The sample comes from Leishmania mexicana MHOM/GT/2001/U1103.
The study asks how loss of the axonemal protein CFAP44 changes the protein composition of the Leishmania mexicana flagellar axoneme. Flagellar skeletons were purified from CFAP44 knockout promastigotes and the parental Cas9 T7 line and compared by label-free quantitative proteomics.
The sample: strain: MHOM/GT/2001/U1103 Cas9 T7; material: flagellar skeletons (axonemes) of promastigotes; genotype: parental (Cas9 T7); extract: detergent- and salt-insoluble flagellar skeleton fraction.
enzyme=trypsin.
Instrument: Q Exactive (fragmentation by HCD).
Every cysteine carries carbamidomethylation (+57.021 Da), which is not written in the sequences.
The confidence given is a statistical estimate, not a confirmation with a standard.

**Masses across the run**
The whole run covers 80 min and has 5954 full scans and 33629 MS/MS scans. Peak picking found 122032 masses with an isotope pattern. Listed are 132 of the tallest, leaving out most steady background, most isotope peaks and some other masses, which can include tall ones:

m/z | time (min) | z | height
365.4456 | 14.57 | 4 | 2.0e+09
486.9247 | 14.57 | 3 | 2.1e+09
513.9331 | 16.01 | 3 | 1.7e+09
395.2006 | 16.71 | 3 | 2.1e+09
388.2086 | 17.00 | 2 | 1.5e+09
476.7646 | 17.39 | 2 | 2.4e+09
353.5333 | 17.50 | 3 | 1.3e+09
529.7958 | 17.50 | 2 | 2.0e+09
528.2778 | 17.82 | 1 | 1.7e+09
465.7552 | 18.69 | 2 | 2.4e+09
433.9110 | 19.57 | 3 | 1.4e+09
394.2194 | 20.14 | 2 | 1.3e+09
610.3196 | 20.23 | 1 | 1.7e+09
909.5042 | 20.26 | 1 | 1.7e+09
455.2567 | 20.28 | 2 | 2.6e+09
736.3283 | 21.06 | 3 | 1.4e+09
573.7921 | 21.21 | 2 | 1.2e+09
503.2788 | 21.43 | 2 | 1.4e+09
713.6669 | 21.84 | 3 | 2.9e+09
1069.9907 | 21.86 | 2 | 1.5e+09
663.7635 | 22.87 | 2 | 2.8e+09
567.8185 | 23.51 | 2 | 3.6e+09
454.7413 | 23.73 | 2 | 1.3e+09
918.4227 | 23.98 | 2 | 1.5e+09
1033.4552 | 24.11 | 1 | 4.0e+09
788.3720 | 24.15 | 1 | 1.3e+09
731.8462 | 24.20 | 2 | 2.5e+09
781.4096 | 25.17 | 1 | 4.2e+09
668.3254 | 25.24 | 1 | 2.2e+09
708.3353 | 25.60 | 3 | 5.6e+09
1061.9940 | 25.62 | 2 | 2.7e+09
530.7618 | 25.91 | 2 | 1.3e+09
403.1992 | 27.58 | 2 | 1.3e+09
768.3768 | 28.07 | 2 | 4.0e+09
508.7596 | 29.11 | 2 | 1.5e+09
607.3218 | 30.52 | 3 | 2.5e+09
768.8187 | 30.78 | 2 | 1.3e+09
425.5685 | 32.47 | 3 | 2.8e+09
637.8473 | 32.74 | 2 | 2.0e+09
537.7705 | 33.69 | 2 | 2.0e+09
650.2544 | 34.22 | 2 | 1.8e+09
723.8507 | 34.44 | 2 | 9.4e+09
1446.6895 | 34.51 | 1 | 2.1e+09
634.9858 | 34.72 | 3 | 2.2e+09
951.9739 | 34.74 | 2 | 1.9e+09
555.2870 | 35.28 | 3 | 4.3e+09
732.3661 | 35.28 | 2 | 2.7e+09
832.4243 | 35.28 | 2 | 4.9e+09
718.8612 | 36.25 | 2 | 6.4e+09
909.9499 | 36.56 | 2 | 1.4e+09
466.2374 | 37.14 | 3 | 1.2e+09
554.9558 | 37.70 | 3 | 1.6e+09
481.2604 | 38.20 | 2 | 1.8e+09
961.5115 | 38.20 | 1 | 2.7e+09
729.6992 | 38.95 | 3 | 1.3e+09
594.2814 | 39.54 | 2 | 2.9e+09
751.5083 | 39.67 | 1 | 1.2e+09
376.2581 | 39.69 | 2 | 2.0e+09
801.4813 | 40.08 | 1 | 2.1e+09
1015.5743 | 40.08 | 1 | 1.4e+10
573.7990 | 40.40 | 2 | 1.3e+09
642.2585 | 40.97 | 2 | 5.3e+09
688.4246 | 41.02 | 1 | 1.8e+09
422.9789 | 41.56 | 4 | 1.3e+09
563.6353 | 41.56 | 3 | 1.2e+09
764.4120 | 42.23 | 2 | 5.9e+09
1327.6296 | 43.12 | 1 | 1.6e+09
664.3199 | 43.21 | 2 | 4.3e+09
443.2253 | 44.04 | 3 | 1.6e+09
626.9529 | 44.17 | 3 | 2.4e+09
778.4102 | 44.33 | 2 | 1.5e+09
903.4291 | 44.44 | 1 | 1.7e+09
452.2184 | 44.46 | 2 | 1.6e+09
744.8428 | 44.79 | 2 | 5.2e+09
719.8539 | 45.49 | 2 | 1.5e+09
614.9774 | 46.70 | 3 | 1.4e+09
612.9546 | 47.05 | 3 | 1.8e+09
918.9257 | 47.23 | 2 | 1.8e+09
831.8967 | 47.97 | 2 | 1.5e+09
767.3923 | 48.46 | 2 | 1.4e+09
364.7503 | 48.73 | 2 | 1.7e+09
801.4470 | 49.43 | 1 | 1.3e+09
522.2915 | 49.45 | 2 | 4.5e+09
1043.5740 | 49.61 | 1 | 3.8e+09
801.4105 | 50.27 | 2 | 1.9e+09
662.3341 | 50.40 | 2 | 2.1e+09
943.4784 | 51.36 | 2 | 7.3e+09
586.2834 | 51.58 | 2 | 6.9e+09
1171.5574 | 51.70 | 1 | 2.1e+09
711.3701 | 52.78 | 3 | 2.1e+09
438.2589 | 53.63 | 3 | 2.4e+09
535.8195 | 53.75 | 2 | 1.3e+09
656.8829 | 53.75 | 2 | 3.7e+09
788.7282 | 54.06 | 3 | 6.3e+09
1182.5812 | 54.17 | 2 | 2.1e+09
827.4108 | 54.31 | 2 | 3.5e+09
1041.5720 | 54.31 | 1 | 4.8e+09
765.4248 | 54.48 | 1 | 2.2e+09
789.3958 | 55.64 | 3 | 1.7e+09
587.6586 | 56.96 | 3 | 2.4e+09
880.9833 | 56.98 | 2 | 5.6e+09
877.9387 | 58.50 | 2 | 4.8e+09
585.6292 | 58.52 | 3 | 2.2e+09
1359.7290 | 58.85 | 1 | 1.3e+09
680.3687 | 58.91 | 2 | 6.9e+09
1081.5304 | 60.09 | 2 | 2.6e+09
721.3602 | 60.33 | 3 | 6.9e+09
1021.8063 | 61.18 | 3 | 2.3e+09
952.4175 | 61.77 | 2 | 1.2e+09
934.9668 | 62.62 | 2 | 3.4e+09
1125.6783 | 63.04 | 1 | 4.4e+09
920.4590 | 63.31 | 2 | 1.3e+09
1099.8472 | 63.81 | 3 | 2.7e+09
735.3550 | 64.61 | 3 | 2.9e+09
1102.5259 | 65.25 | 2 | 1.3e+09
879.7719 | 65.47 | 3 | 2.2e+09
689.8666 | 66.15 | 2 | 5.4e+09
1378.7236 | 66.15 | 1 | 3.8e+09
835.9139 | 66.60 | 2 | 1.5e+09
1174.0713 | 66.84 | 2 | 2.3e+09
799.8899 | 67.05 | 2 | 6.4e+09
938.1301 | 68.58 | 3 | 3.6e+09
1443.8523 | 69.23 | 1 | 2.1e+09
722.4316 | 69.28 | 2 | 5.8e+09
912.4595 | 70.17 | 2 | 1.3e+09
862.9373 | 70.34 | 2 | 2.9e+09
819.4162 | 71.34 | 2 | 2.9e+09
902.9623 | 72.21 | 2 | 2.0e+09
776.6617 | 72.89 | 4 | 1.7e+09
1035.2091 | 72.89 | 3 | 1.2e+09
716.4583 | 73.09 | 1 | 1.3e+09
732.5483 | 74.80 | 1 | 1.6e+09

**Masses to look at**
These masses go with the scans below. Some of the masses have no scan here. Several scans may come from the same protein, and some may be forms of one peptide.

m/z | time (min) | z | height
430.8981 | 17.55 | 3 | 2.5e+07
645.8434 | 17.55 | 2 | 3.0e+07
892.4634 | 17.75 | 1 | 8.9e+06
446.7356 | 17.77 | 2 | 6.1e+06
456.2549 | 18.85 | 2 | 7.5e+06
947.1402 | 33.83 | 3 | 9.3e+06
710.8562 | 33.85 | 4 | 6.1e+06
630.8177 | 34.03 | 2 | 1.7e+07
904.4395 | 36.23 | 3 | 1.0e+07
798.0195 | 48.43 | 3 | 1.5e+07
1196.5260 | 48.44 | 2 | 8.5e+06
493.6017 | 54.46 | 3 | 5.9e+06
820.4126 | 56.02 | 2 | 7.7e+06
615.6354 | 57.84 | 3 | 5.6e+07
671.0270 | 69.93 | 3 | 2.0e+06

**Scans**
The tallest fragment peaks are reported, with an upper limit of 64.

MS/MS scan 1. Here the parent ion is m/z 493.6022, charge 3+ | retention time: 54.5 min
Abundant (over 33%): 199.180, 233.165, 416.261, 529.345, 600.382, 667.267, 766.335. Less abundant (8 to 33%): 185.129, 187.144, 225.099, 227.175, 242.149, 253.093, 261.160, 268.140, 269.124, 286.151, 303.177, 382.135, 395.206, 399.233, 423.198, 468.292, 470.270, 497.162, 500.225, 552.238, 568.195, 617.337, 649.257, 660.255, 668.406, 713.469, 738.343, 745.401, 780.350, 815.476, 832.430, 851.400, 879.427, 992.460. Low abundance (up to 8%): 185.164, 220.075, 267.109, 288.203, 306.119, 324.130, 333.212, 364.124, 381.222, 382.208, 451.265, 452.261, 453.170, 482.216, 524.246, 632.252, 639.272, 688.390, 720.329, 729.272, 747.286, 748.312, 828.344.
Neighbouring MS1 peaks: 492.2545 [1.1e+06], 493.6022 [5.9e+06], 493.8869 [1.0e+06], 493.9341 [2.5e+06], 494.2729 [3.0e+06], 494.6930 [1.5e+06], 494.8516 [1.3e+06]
Identified fragments: {"y2 +QR": 303.177, "y3 +L": 416.261, "y4 +I": 529.345, "y5 +A": 600.382, "y6 +L": 713.469, "b4": 423.198, "b5 +E": 552.238, "b6 +D": 667.267, "b7 +V": 766.335, "b8 +L": 879.427, "y2-NH3": 286.151, "y3-NH3": 399.233, "b6-H2O": 649.257, "a4": 395.206, "a5": 524.246, "a6": 639.272, "a7": 738.343, "internal-LA": 185.129, "internal-IL-CO": 199.180, "internal-DH-CO": 225.099, "internal-IL": 227.175, "internal-LQ": 242.149, "internal-DH": 253.093, "internal-HE": 267.109, "internal-ADH": 324.130, "internal-DHE-H2O": 364.124, "internal-DHE": 382.135, "internal-ADHE": 453.170, "internal-DHED": 497.162}
Candidates, best first:
1. VADHEDVLAILQR, probability 99%

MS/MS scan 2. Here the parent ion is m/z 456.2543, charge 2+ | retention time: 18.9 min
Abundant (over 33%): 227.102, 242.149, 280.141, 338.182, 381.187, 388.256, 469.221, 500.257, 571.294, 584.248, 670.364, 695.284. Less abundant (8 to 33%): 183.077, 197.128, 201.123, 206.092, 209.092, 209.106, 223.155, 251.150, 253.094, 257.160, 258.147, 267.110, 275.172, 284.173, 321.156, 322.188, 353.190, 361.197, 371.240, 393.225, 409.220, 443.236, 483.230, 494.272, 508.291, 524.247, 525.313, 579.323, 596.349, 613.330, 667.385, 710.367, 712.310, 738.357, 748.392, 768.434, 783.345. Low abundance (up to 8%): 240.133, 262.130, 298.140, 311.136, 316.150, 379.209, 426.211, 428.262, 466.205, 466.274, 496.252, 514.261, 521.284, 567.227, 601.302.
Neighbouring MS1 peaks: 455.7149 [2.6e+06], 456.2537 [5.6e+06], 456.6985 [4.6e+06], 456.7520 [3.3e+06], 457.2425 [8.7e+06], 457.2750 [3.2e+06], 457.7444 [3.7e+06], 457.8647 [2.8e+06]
Identified fragments: {"y2 +QK": 275.172, "y3 +L": 388.256, "y4 +H": 525.313, "y5 +A": 596.349, "y6 +A": 667.385, "y7 +T": 768.434, "b3 +[Acetyl]-TTA": 316.150, "b5 +AH": 524.247, "y2-H2O": 257.160, "y2-NH3": 258.147, "y4-NH3": 508.291, "y5-NH3": 579.323, "b2-H2O": 227.102, "b3-H2O": 298.140, "a5": 496.252, "internal-AAH": 280.141, "internal-AHL": 322.188, "internal-HLQ": 379.209, "internal-TAAH": 381.187, "internal-AAHL": 393.225}
Candidates, best first:
1. [Acetyl]-TTAAHLQK, probability 90%

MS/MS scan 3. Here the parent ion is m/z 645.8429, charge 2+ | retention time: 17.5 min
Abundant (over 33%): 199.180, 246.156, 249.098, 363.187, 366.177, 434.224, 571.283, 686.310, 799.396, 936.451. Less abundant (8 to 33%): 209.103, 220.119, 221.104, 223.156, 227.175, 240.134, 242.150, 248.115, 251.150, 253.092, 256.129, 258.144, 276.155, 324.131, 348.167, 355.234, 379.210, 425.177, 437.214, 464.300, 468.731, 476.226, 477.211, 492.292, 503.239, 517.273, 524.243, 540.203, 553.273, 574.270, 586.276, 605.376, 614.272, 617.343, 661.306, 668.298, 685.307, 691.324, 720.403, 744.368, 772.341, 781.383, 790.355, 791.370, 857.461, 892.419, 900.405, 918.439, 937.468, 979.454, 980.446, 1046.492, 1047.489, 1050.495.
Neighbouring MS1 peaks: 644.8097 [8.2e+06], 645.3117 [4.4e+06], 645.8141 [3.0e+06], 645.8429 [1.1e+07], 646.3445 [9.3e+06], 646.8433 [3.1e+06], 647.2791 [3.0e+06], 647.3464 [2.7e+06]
Identified fragments: {"y2 +EK": 276.155, "y3 +S": 363.187, "y4 +A": 434.224, "y5 +H": 571.283, "y6 +D": 686.310, "y7 +I": 799.396, "y8 +H": 936.451, "y8++": 468.731, "b2 +LL": 227.175, "b3 +Q": 355.234, "b4 +H": 492.292, "b5 +I": 605.376, "b6 +D": 720.403, "b7 +H": 857.461, "y2-H2O": 258.144, "y5-H2O": 553.273, "y6-H2O": 668.298, "y7-H2O": 781.383, "y8-H2O": 918.439, "y9-H2O": 1046.492, "y9-NH3": 1047.489, "y9-NH3++": 524.243, "a2": 199.180, "a4": 464.300, "internal-HA": 209.103, "internal-HI-CO": 223.156, "internal-LQ": 242.150, "internal-HI": 251.150, "internal-DH": 253.092, "internal-DHA": 324.131, "internal-HID": 366.177, "internal-LQH": 379.210, "internal-HASE": 425.177, "internal-IDHA": 437.214, "internal-HIDH": 503.239}
Candidates, best first:
1. LLQHIDHASEK, probability 99%

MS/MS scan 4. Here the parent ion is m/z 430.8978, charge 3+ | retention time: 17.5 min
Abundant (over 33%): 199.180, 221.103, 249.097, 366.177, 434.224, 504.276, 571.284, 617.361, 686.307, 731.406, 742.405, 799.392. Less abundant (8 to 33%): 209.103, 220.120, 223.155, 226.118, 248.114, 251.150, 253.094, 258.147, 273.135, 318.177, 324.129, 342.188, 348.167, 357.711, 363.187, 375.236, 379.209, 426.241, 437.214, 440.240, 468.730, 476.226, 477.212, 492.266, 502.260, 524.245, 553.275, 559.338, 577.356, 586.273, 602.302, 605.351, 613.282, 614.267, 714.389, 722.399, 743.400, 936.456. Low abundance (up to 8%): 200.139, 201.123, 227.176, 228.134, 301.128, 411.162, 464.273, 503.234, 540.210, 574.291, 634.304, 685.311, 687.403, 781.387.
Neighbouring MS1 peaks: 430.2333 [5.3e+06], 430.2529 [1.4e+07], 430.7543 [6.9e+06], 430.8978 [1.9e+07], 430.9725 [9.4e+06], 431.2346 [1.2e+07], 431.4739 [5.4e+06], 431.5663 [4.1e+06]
The same neutral mass as scan 3, in a different charge state and at about the same time. Shared peaks include that scan's b2, y3, y4, y5, y6, y7, y8 and y8++.
Identified fragments: {"y3 +SEK": 363.187, "y4 +A": 434.224, "y5 +H": 571.284, "y6 +D": 686.307, "y7 +I": 799.392, "y8 +H": 936.456, "y8++": 468.730, "b2 +LL": 227.176, "y2-H2O": 258.147, "y4-NH3++": 209.103, "y5-H2O": 553.275, "y7-H2O": 781.387, "y9-NH3++": 524.245, "a2": 199.180, "internal-DHA": 324.129, "internal-HID": 366.177, "internal-LQH": 379.209, "internal-DHAS": 411.162, "internal-IDHA": 437.214, "internal-HIDH": 503.234}
Candidates, best first:
1. LLQHIDHASEK, probability 99%

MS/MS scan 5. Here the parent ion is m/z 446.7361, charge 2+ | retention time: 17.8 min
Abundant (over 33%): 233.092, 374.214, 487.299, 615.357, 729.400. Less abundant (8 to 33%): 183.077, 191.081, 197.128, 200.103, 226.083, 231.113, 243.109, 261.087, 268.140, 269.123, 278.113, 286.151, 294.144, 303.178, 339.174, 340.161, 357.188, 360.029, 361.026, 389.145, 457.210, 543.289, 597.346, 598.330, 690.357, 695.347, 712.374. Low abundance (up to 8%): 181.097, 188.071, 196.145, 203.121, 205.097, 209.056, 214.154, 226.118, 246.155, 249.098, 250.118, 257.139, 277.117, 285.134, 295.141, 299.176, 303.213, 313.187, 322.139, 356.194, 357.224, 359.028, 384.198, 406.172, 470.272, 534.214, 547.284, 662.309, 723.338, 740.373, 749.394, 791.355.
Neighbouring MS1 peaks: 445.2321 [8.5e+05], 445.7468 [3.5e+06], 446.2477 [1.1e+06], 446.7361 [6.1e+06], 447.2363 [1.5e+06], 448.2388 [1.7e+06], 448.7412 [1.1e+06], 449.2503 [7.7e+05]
Identified fragments: {"y2 +QR": 303.178, "y3 +A": 374.214, "y4 +L": 487.299, "y5 +Q": 615.357, "y6 +N": 729.400, "b2 +YN": 278.113, "b3 +Q": 406.172, "y2-NH3": 286.151, "y3-NH3": 357.188, "y4-NH3": 470.272, "y5-NH3": 598.330, "y6-NH3": 712.374, "b2-NH3": 261.087, "b3-NH3": 389.145, "a2": 250.118, "internal-AQ": 200.103, "internal-NQ": 243.109, "internal-QLA": 313.187, "internal-NQL": 356.194}
Candidates, best first:
1. YNQLAQR, probability 99%

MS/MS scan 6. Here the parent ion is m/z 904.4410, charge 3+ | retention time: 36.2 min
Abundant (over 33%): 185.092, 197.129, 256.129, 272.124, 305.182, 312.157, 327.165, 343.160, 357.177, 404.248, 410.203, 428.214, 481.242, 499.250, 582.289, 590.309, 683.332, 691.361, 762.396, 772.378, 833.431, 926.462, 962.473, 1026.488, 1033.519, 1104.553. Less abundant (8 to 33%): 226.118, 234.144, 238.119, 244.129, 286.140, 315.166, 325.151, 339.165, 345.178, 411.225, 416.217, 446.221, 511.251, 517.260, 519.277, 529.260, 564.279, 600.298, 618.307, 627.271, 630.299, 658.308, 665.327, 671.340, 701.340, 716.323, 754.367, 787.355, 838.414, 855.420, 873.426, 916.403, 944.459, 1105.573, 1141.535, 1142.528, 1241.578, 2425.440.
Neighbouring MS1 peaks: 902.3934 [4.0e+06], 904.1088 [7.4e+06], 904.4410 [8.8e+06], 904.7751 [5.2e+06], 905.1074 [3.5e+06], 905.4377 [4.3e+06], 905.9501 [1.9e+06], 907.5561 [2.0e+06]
Identified fragments: {"y2 +SK": 234.144, "y3 +A": 305.182, "y4 +V": 404.248, "y5 +D": 519.277, "y6 +A": 590.309, "y7 +T": 691.361, "y8 +A": 762.396, "y9 +A": 833.431, "y11 +AE": 1033.519, "y12 +A": 1104.553, "b3 +TAA": 244.129, "b4 +T": 345.178, "b5 +T": 446.221, "b6 +A": 517.260, "b7 +T": 618.307, "b11": 962.473, "b3-H2O": 226.118, "b4-H2O": 327.165, "b5-H2O": 428.214, "b6-H2O": 499.250, "b7-H2O": 600.298, "b8-H2O": 701.340, "b9-H2O": 772.378, "b10-H2O": 873.426, "b11-H2O": 944.459, "internal-PS": 185.092, "internal-APS-H2O": 238.119, "internal-APS": 256.129, "internal-AAE": 272.124, "internal-ADV": 286.140, "internal-AATA": 315.166, "internal-PSAS": 343.160, "internal-TAPS": 357.177}
Candidates, best first:
1. TAATTATTATAPSASSSGAAAEAATADVASK selected as M+1, probability 99%

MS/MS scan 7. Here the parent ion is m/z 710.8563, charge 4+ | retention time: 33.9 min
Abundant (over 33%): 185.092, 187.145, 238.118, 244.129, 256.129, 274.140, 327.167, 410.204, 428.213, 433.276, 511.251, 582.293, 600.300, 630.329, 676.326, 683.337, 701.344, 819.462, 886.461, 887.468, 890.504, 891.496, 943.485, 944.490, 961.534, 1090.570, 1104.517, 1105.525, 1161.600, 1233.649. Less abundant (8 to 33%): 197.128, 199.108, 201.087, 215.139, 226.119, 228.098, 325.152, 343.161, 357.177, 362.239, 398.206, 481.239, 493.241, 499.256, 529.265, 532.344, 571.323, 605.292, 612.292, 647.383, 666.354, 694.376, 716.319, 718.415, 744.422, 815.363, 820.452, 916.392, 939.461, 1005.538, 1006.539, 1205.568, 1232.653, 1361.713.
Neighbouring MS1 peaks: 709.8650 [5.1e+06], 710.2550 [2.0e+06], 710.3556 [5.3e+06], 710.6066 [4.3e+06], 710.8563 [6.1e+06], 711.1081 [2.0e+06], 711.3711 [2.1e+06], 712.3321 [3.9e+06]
Identified fragments: {"y3 +SKK": 362.239, "y4 +A": 433.276, "y5 +V": 532.344, "y6 +D": 647.383, "y7 +A": 718.415, "y8 +T": 819.462, "y9 +A": 890.504, "y10 +A": 961.534, "y11 +E": 1090.570, "y12 +A": 1161.600, "y13 +A": 1232.653, "b3 +TAA": 244.129, "y10-NH3": 944.490, "b3-H2O": 226.119, "b4-H2O": 327.167, "b5-H2O": 428.213, "b6-H2O": 499.256, "b7-H2O": 600.300, "b8-H2O": 701.344, "internal-APS-H2O": 238.118, "internal-APS": 256.129, "internal-ATT": 274.140, "internal-PSAS": 343.161, "internal-TAPS": 357.177, "y13 isotope": 1233.649}
Candidates, best first:
1. TAATTATTATAPSASSSGAAAEAATADVASKK selected as M+2, probability 90%

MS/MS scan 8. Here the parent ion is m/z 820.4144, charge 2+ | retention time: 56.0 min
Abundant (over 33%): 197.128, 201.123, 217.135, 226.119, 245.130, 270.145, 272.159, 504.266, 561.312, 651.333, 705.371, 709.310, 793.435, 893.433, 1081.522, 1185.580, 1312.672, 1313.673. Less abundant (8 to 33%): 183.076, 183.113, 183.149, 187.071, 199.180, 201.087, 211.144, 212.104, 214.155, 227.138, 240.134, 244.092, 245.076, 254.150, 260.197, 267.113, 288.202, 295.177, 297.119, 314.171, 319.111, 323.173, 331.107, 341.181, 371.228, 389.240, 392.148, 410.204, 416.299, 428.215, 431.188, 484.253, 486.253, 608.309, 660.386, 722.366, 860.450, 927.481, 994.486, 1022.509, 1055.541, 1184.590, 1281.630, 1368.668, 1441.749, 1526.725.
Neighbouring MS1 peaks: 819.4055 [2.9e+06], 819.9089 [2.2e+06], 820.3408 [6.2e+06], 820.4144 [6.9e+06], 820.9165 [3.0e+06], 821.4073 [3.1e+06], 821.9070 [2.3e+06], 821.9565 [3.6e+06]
Identified fragments: {"y2 +LK": 260.197, "y3 +E": 389.240, "y4 +D": 504.266, "y5 +F": 651.333, "y6 +A": 722.366, "y8 +GN": 893.433, "y9 +T": 994.486, "y10 +S": 1081.522, "y12 +SI": 1281.630, "y13 +S": 1368.668, "b3 +SAL": 272.159, "y3-H2O": 371.228, "y4-H2O": 486.253, "b3-H2O": 254.150, "b4-H2O": 341.181, "b5-H2O": 428.215}
Candidates, best first:
1. SALSSISTGNAFDELK, probability 95%

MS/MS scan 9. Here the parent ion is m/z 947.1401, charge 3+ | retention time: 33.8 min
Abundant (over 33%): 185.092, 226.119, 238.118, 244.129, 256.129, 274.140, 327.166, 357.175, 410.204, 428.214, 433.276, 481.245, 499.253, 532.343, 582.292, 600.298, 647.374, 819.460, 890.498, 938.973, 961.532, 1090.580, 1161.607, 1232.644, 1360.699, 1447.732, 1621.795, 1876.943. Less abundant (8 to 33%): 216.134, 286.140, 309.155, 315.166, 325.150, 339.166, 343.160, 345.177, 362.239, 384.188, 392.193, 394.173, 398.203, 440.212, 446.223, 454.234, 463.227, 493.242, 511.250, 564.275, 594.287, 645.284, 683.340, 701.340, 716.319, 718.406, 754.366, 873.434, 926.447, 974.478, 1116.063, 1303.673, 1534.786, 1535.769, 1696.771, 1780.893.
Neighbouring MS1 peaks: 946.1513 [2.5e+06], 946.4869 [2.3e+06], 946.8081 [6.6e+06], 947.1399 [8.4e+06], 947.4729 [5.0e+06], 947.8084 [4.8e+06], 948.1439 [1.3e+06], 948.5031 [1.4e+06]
Identified fragments: {"y3 +SKK": 362.239, "y4 +A": 433.276, "y5 +V": 532.343, "y6 +D": 647.374, "y7 +A": 718.406, "y8 +T": 819.460, "y9 +A": 890.498, "y10 +A": 961.532, "y11 +E": 1090.580, "y12 +A": 1161.607, "y13 +A": 1232.644, "y14 +A": 1303.673, "y15 +G": 1360.699, "y16 +S": 1447.732, "y17 +S": 1534.786, "y18 +S": 1621.795, "y21 +PSA": 1876.943, "y21++": 938.973, "y22++ +A": 974.478, "b3 +TAA": 244.129, "b4 +T": 345.177, "b5 +T": 446.223, "b3-H2O": 226.119, "b4-H2O": 327.166, "b5-H2O": 428.214, "b6-H2O": 499.253, "b7-H2O": 600.298, "b8-H2O": 701.340, "b10-H2O": 873.434, "a3": 216.134, "internal-PS": 185.092, "internal-APS-H2O": 238.118, "internal-APS": 256.129, "internal-ATT": 274.140, "internal-ADV": 286.140, "internal-AATA": 315.166, "internal-PSAS": 343.160, "internal-TAPS": 357.175}
Candidates, best first:
1. TAATTATTATAPSASSSGAAAEAATADVASKK selected as M+1, probability 99%

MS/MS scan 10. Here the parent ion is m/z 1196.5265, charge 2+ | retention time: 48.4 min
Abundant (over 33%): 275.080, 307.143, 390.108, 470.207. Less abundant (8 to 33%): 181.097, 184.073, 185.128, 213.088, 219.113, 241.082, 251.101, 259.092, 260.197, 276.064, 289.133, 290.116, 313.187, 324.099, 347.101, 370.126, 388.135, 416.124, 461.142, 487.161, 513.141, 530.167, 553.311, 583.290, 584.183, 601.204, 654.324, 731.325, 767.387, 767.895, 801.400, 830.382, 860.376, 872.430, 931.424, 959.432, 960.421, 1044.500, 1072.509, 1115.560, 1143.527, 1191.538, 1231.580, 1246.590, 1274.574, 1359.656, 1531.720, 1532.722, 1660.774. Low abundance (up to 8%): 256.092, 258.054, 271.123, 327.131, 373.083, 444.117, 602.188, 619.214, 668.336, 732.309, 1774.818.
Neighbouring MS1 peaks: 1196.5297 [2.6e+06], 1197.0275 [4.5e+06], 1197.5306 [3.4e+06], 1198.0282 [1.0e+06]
Identified fragments: {"y2 +CK": 307.143, "y3 +Y": 470.207, "y4 +L": 583.290, "y5 +A": 654.324, "y6 +F": 801.400, "y7 +A": 872.430, "y10 +ETE": 1231.580, "y11 +K": 1359.656, "y13 +GD": 1531.720, "y14 +E": 1660.774, "b2 +NC": 275.080, "b3 +D": 390.108, "b4 +A": 461.142, "b6 +SA": 619.214, "b7 +L": 732.309, "y2-H2O": 289.133, "y2-NH3": 290.116, "b2-NH3": 258.054, "b3-NH3": 373.083, "b4-NH3": 444.117, "b5-H2O": 530.167, "b6-H2O": 601.204, "b6-NH3": 602.188, "internal-AL": 185.128, "internal-AF": 219.113, "internal-CD": 276.064, "internal-YC": 324.099, "internal-CDA": 347.101, "y13 isotope": 1532.722}
Candidates, best first:
1. NCDASALEGDKETEAFALYCK, probability 99%

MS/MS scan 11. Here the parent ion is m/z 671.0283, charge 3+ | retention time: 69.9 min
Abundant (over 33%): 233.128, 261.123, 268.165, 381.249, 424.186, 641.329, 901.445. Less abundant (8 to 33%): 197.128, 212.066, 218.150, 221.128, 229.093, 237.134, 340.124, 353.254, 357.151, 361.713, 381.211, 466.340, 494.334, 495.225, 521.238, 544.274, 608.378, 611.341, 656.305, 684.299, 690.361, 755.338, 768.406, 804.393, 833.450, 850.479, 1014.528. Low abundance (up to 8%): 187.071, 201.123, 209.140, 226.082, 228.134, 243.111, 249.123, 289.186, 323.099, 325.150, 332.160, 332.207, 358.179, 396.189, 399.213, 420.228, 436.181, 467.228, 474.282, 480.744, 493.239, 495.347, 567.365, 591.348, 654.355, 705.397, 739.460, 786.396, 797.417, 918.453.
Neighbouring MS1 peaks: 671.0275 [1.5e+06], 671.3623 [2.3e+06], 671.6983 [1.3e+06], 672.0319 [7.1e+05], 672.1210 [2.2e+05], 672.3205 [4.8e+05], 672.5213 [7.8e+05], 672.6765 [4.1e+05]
Identified fragments: -
Candidates, best first: unknown

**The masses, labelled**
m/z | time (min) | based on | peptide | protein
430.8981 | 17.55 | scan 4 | LLQHIDHASEK | Coiled-coil domain-containing protein 135 (E9AKK8)
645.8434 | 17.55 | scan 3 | LLQHIDHASEK | Coiled-coil domain-containing protein 135 (E9AKK8)
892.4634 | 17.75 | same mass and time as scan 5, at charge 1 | YNQLAQR | Coiled-coil domain-containing protein 135 (E9AKK8)
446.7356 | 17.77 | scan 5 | YNQLAQR | Coiled-coil domain-containing protein 135 (E9AKK8)
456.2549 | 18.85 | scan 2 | [Acetyl]-TTAAHLQK | Rab-GAP TBC domain-containing protein (E9AU73)
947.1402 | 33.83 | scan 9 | TAATTATTATAPSASSSGAAAEAATADVASKK selected as M+1 | Rab-GAP TBC domain-containing protein (E9AU73)
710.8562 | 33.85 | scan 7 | TAATTATTATAPSASSSGAAAEAATADVASKK selected as M+2 | Rab-GAP TBC domain-containing protein (E9AU73)
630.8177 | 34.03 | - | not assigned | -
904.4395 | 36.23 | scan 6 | TAATTATTATAPSASSSGAAAEAATADVASK selected as M+1 | Rab-GAP TBC domain-containing protein (E9AU73)
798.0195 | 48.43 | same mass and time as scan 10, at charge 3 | NCDASALEGDKETEAFALYCK | Coiled-coil domain-containing protein 135 (E9AKK8)
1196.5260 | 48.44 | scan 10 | NCDASALEGDKETEAFALYCK | Coiled-coil domain-containing protein 135 (E9AKK8)
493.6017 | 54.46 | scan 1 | VADHEDVLAILQR | Rab-GAP TBC domain-containing protein (E9AU73)
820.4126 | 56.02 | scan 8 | SALSSISTGNAFDELK | Uncharacterized protein (E9AYL0)
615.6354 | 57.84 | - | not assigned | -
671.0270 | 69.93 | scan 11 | not assigned | -

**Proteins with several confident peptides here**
- Scans 1, 2, 6, 7 and 9: 4 peptides of Rab-GAP TBC domain-containing protein (LMXM_36_6370, E9AU73). These scans cover residues 2-9, 183-214 and 470-482 of its 557 residues.
- Scans 3, 4, 5 and 10: 3 peptides of Coiled-coil domain-containing protein 135 (LMXM_05_1020, E9AKK8). These scans cover residues 854-874 and 887-904 of its 919 residues.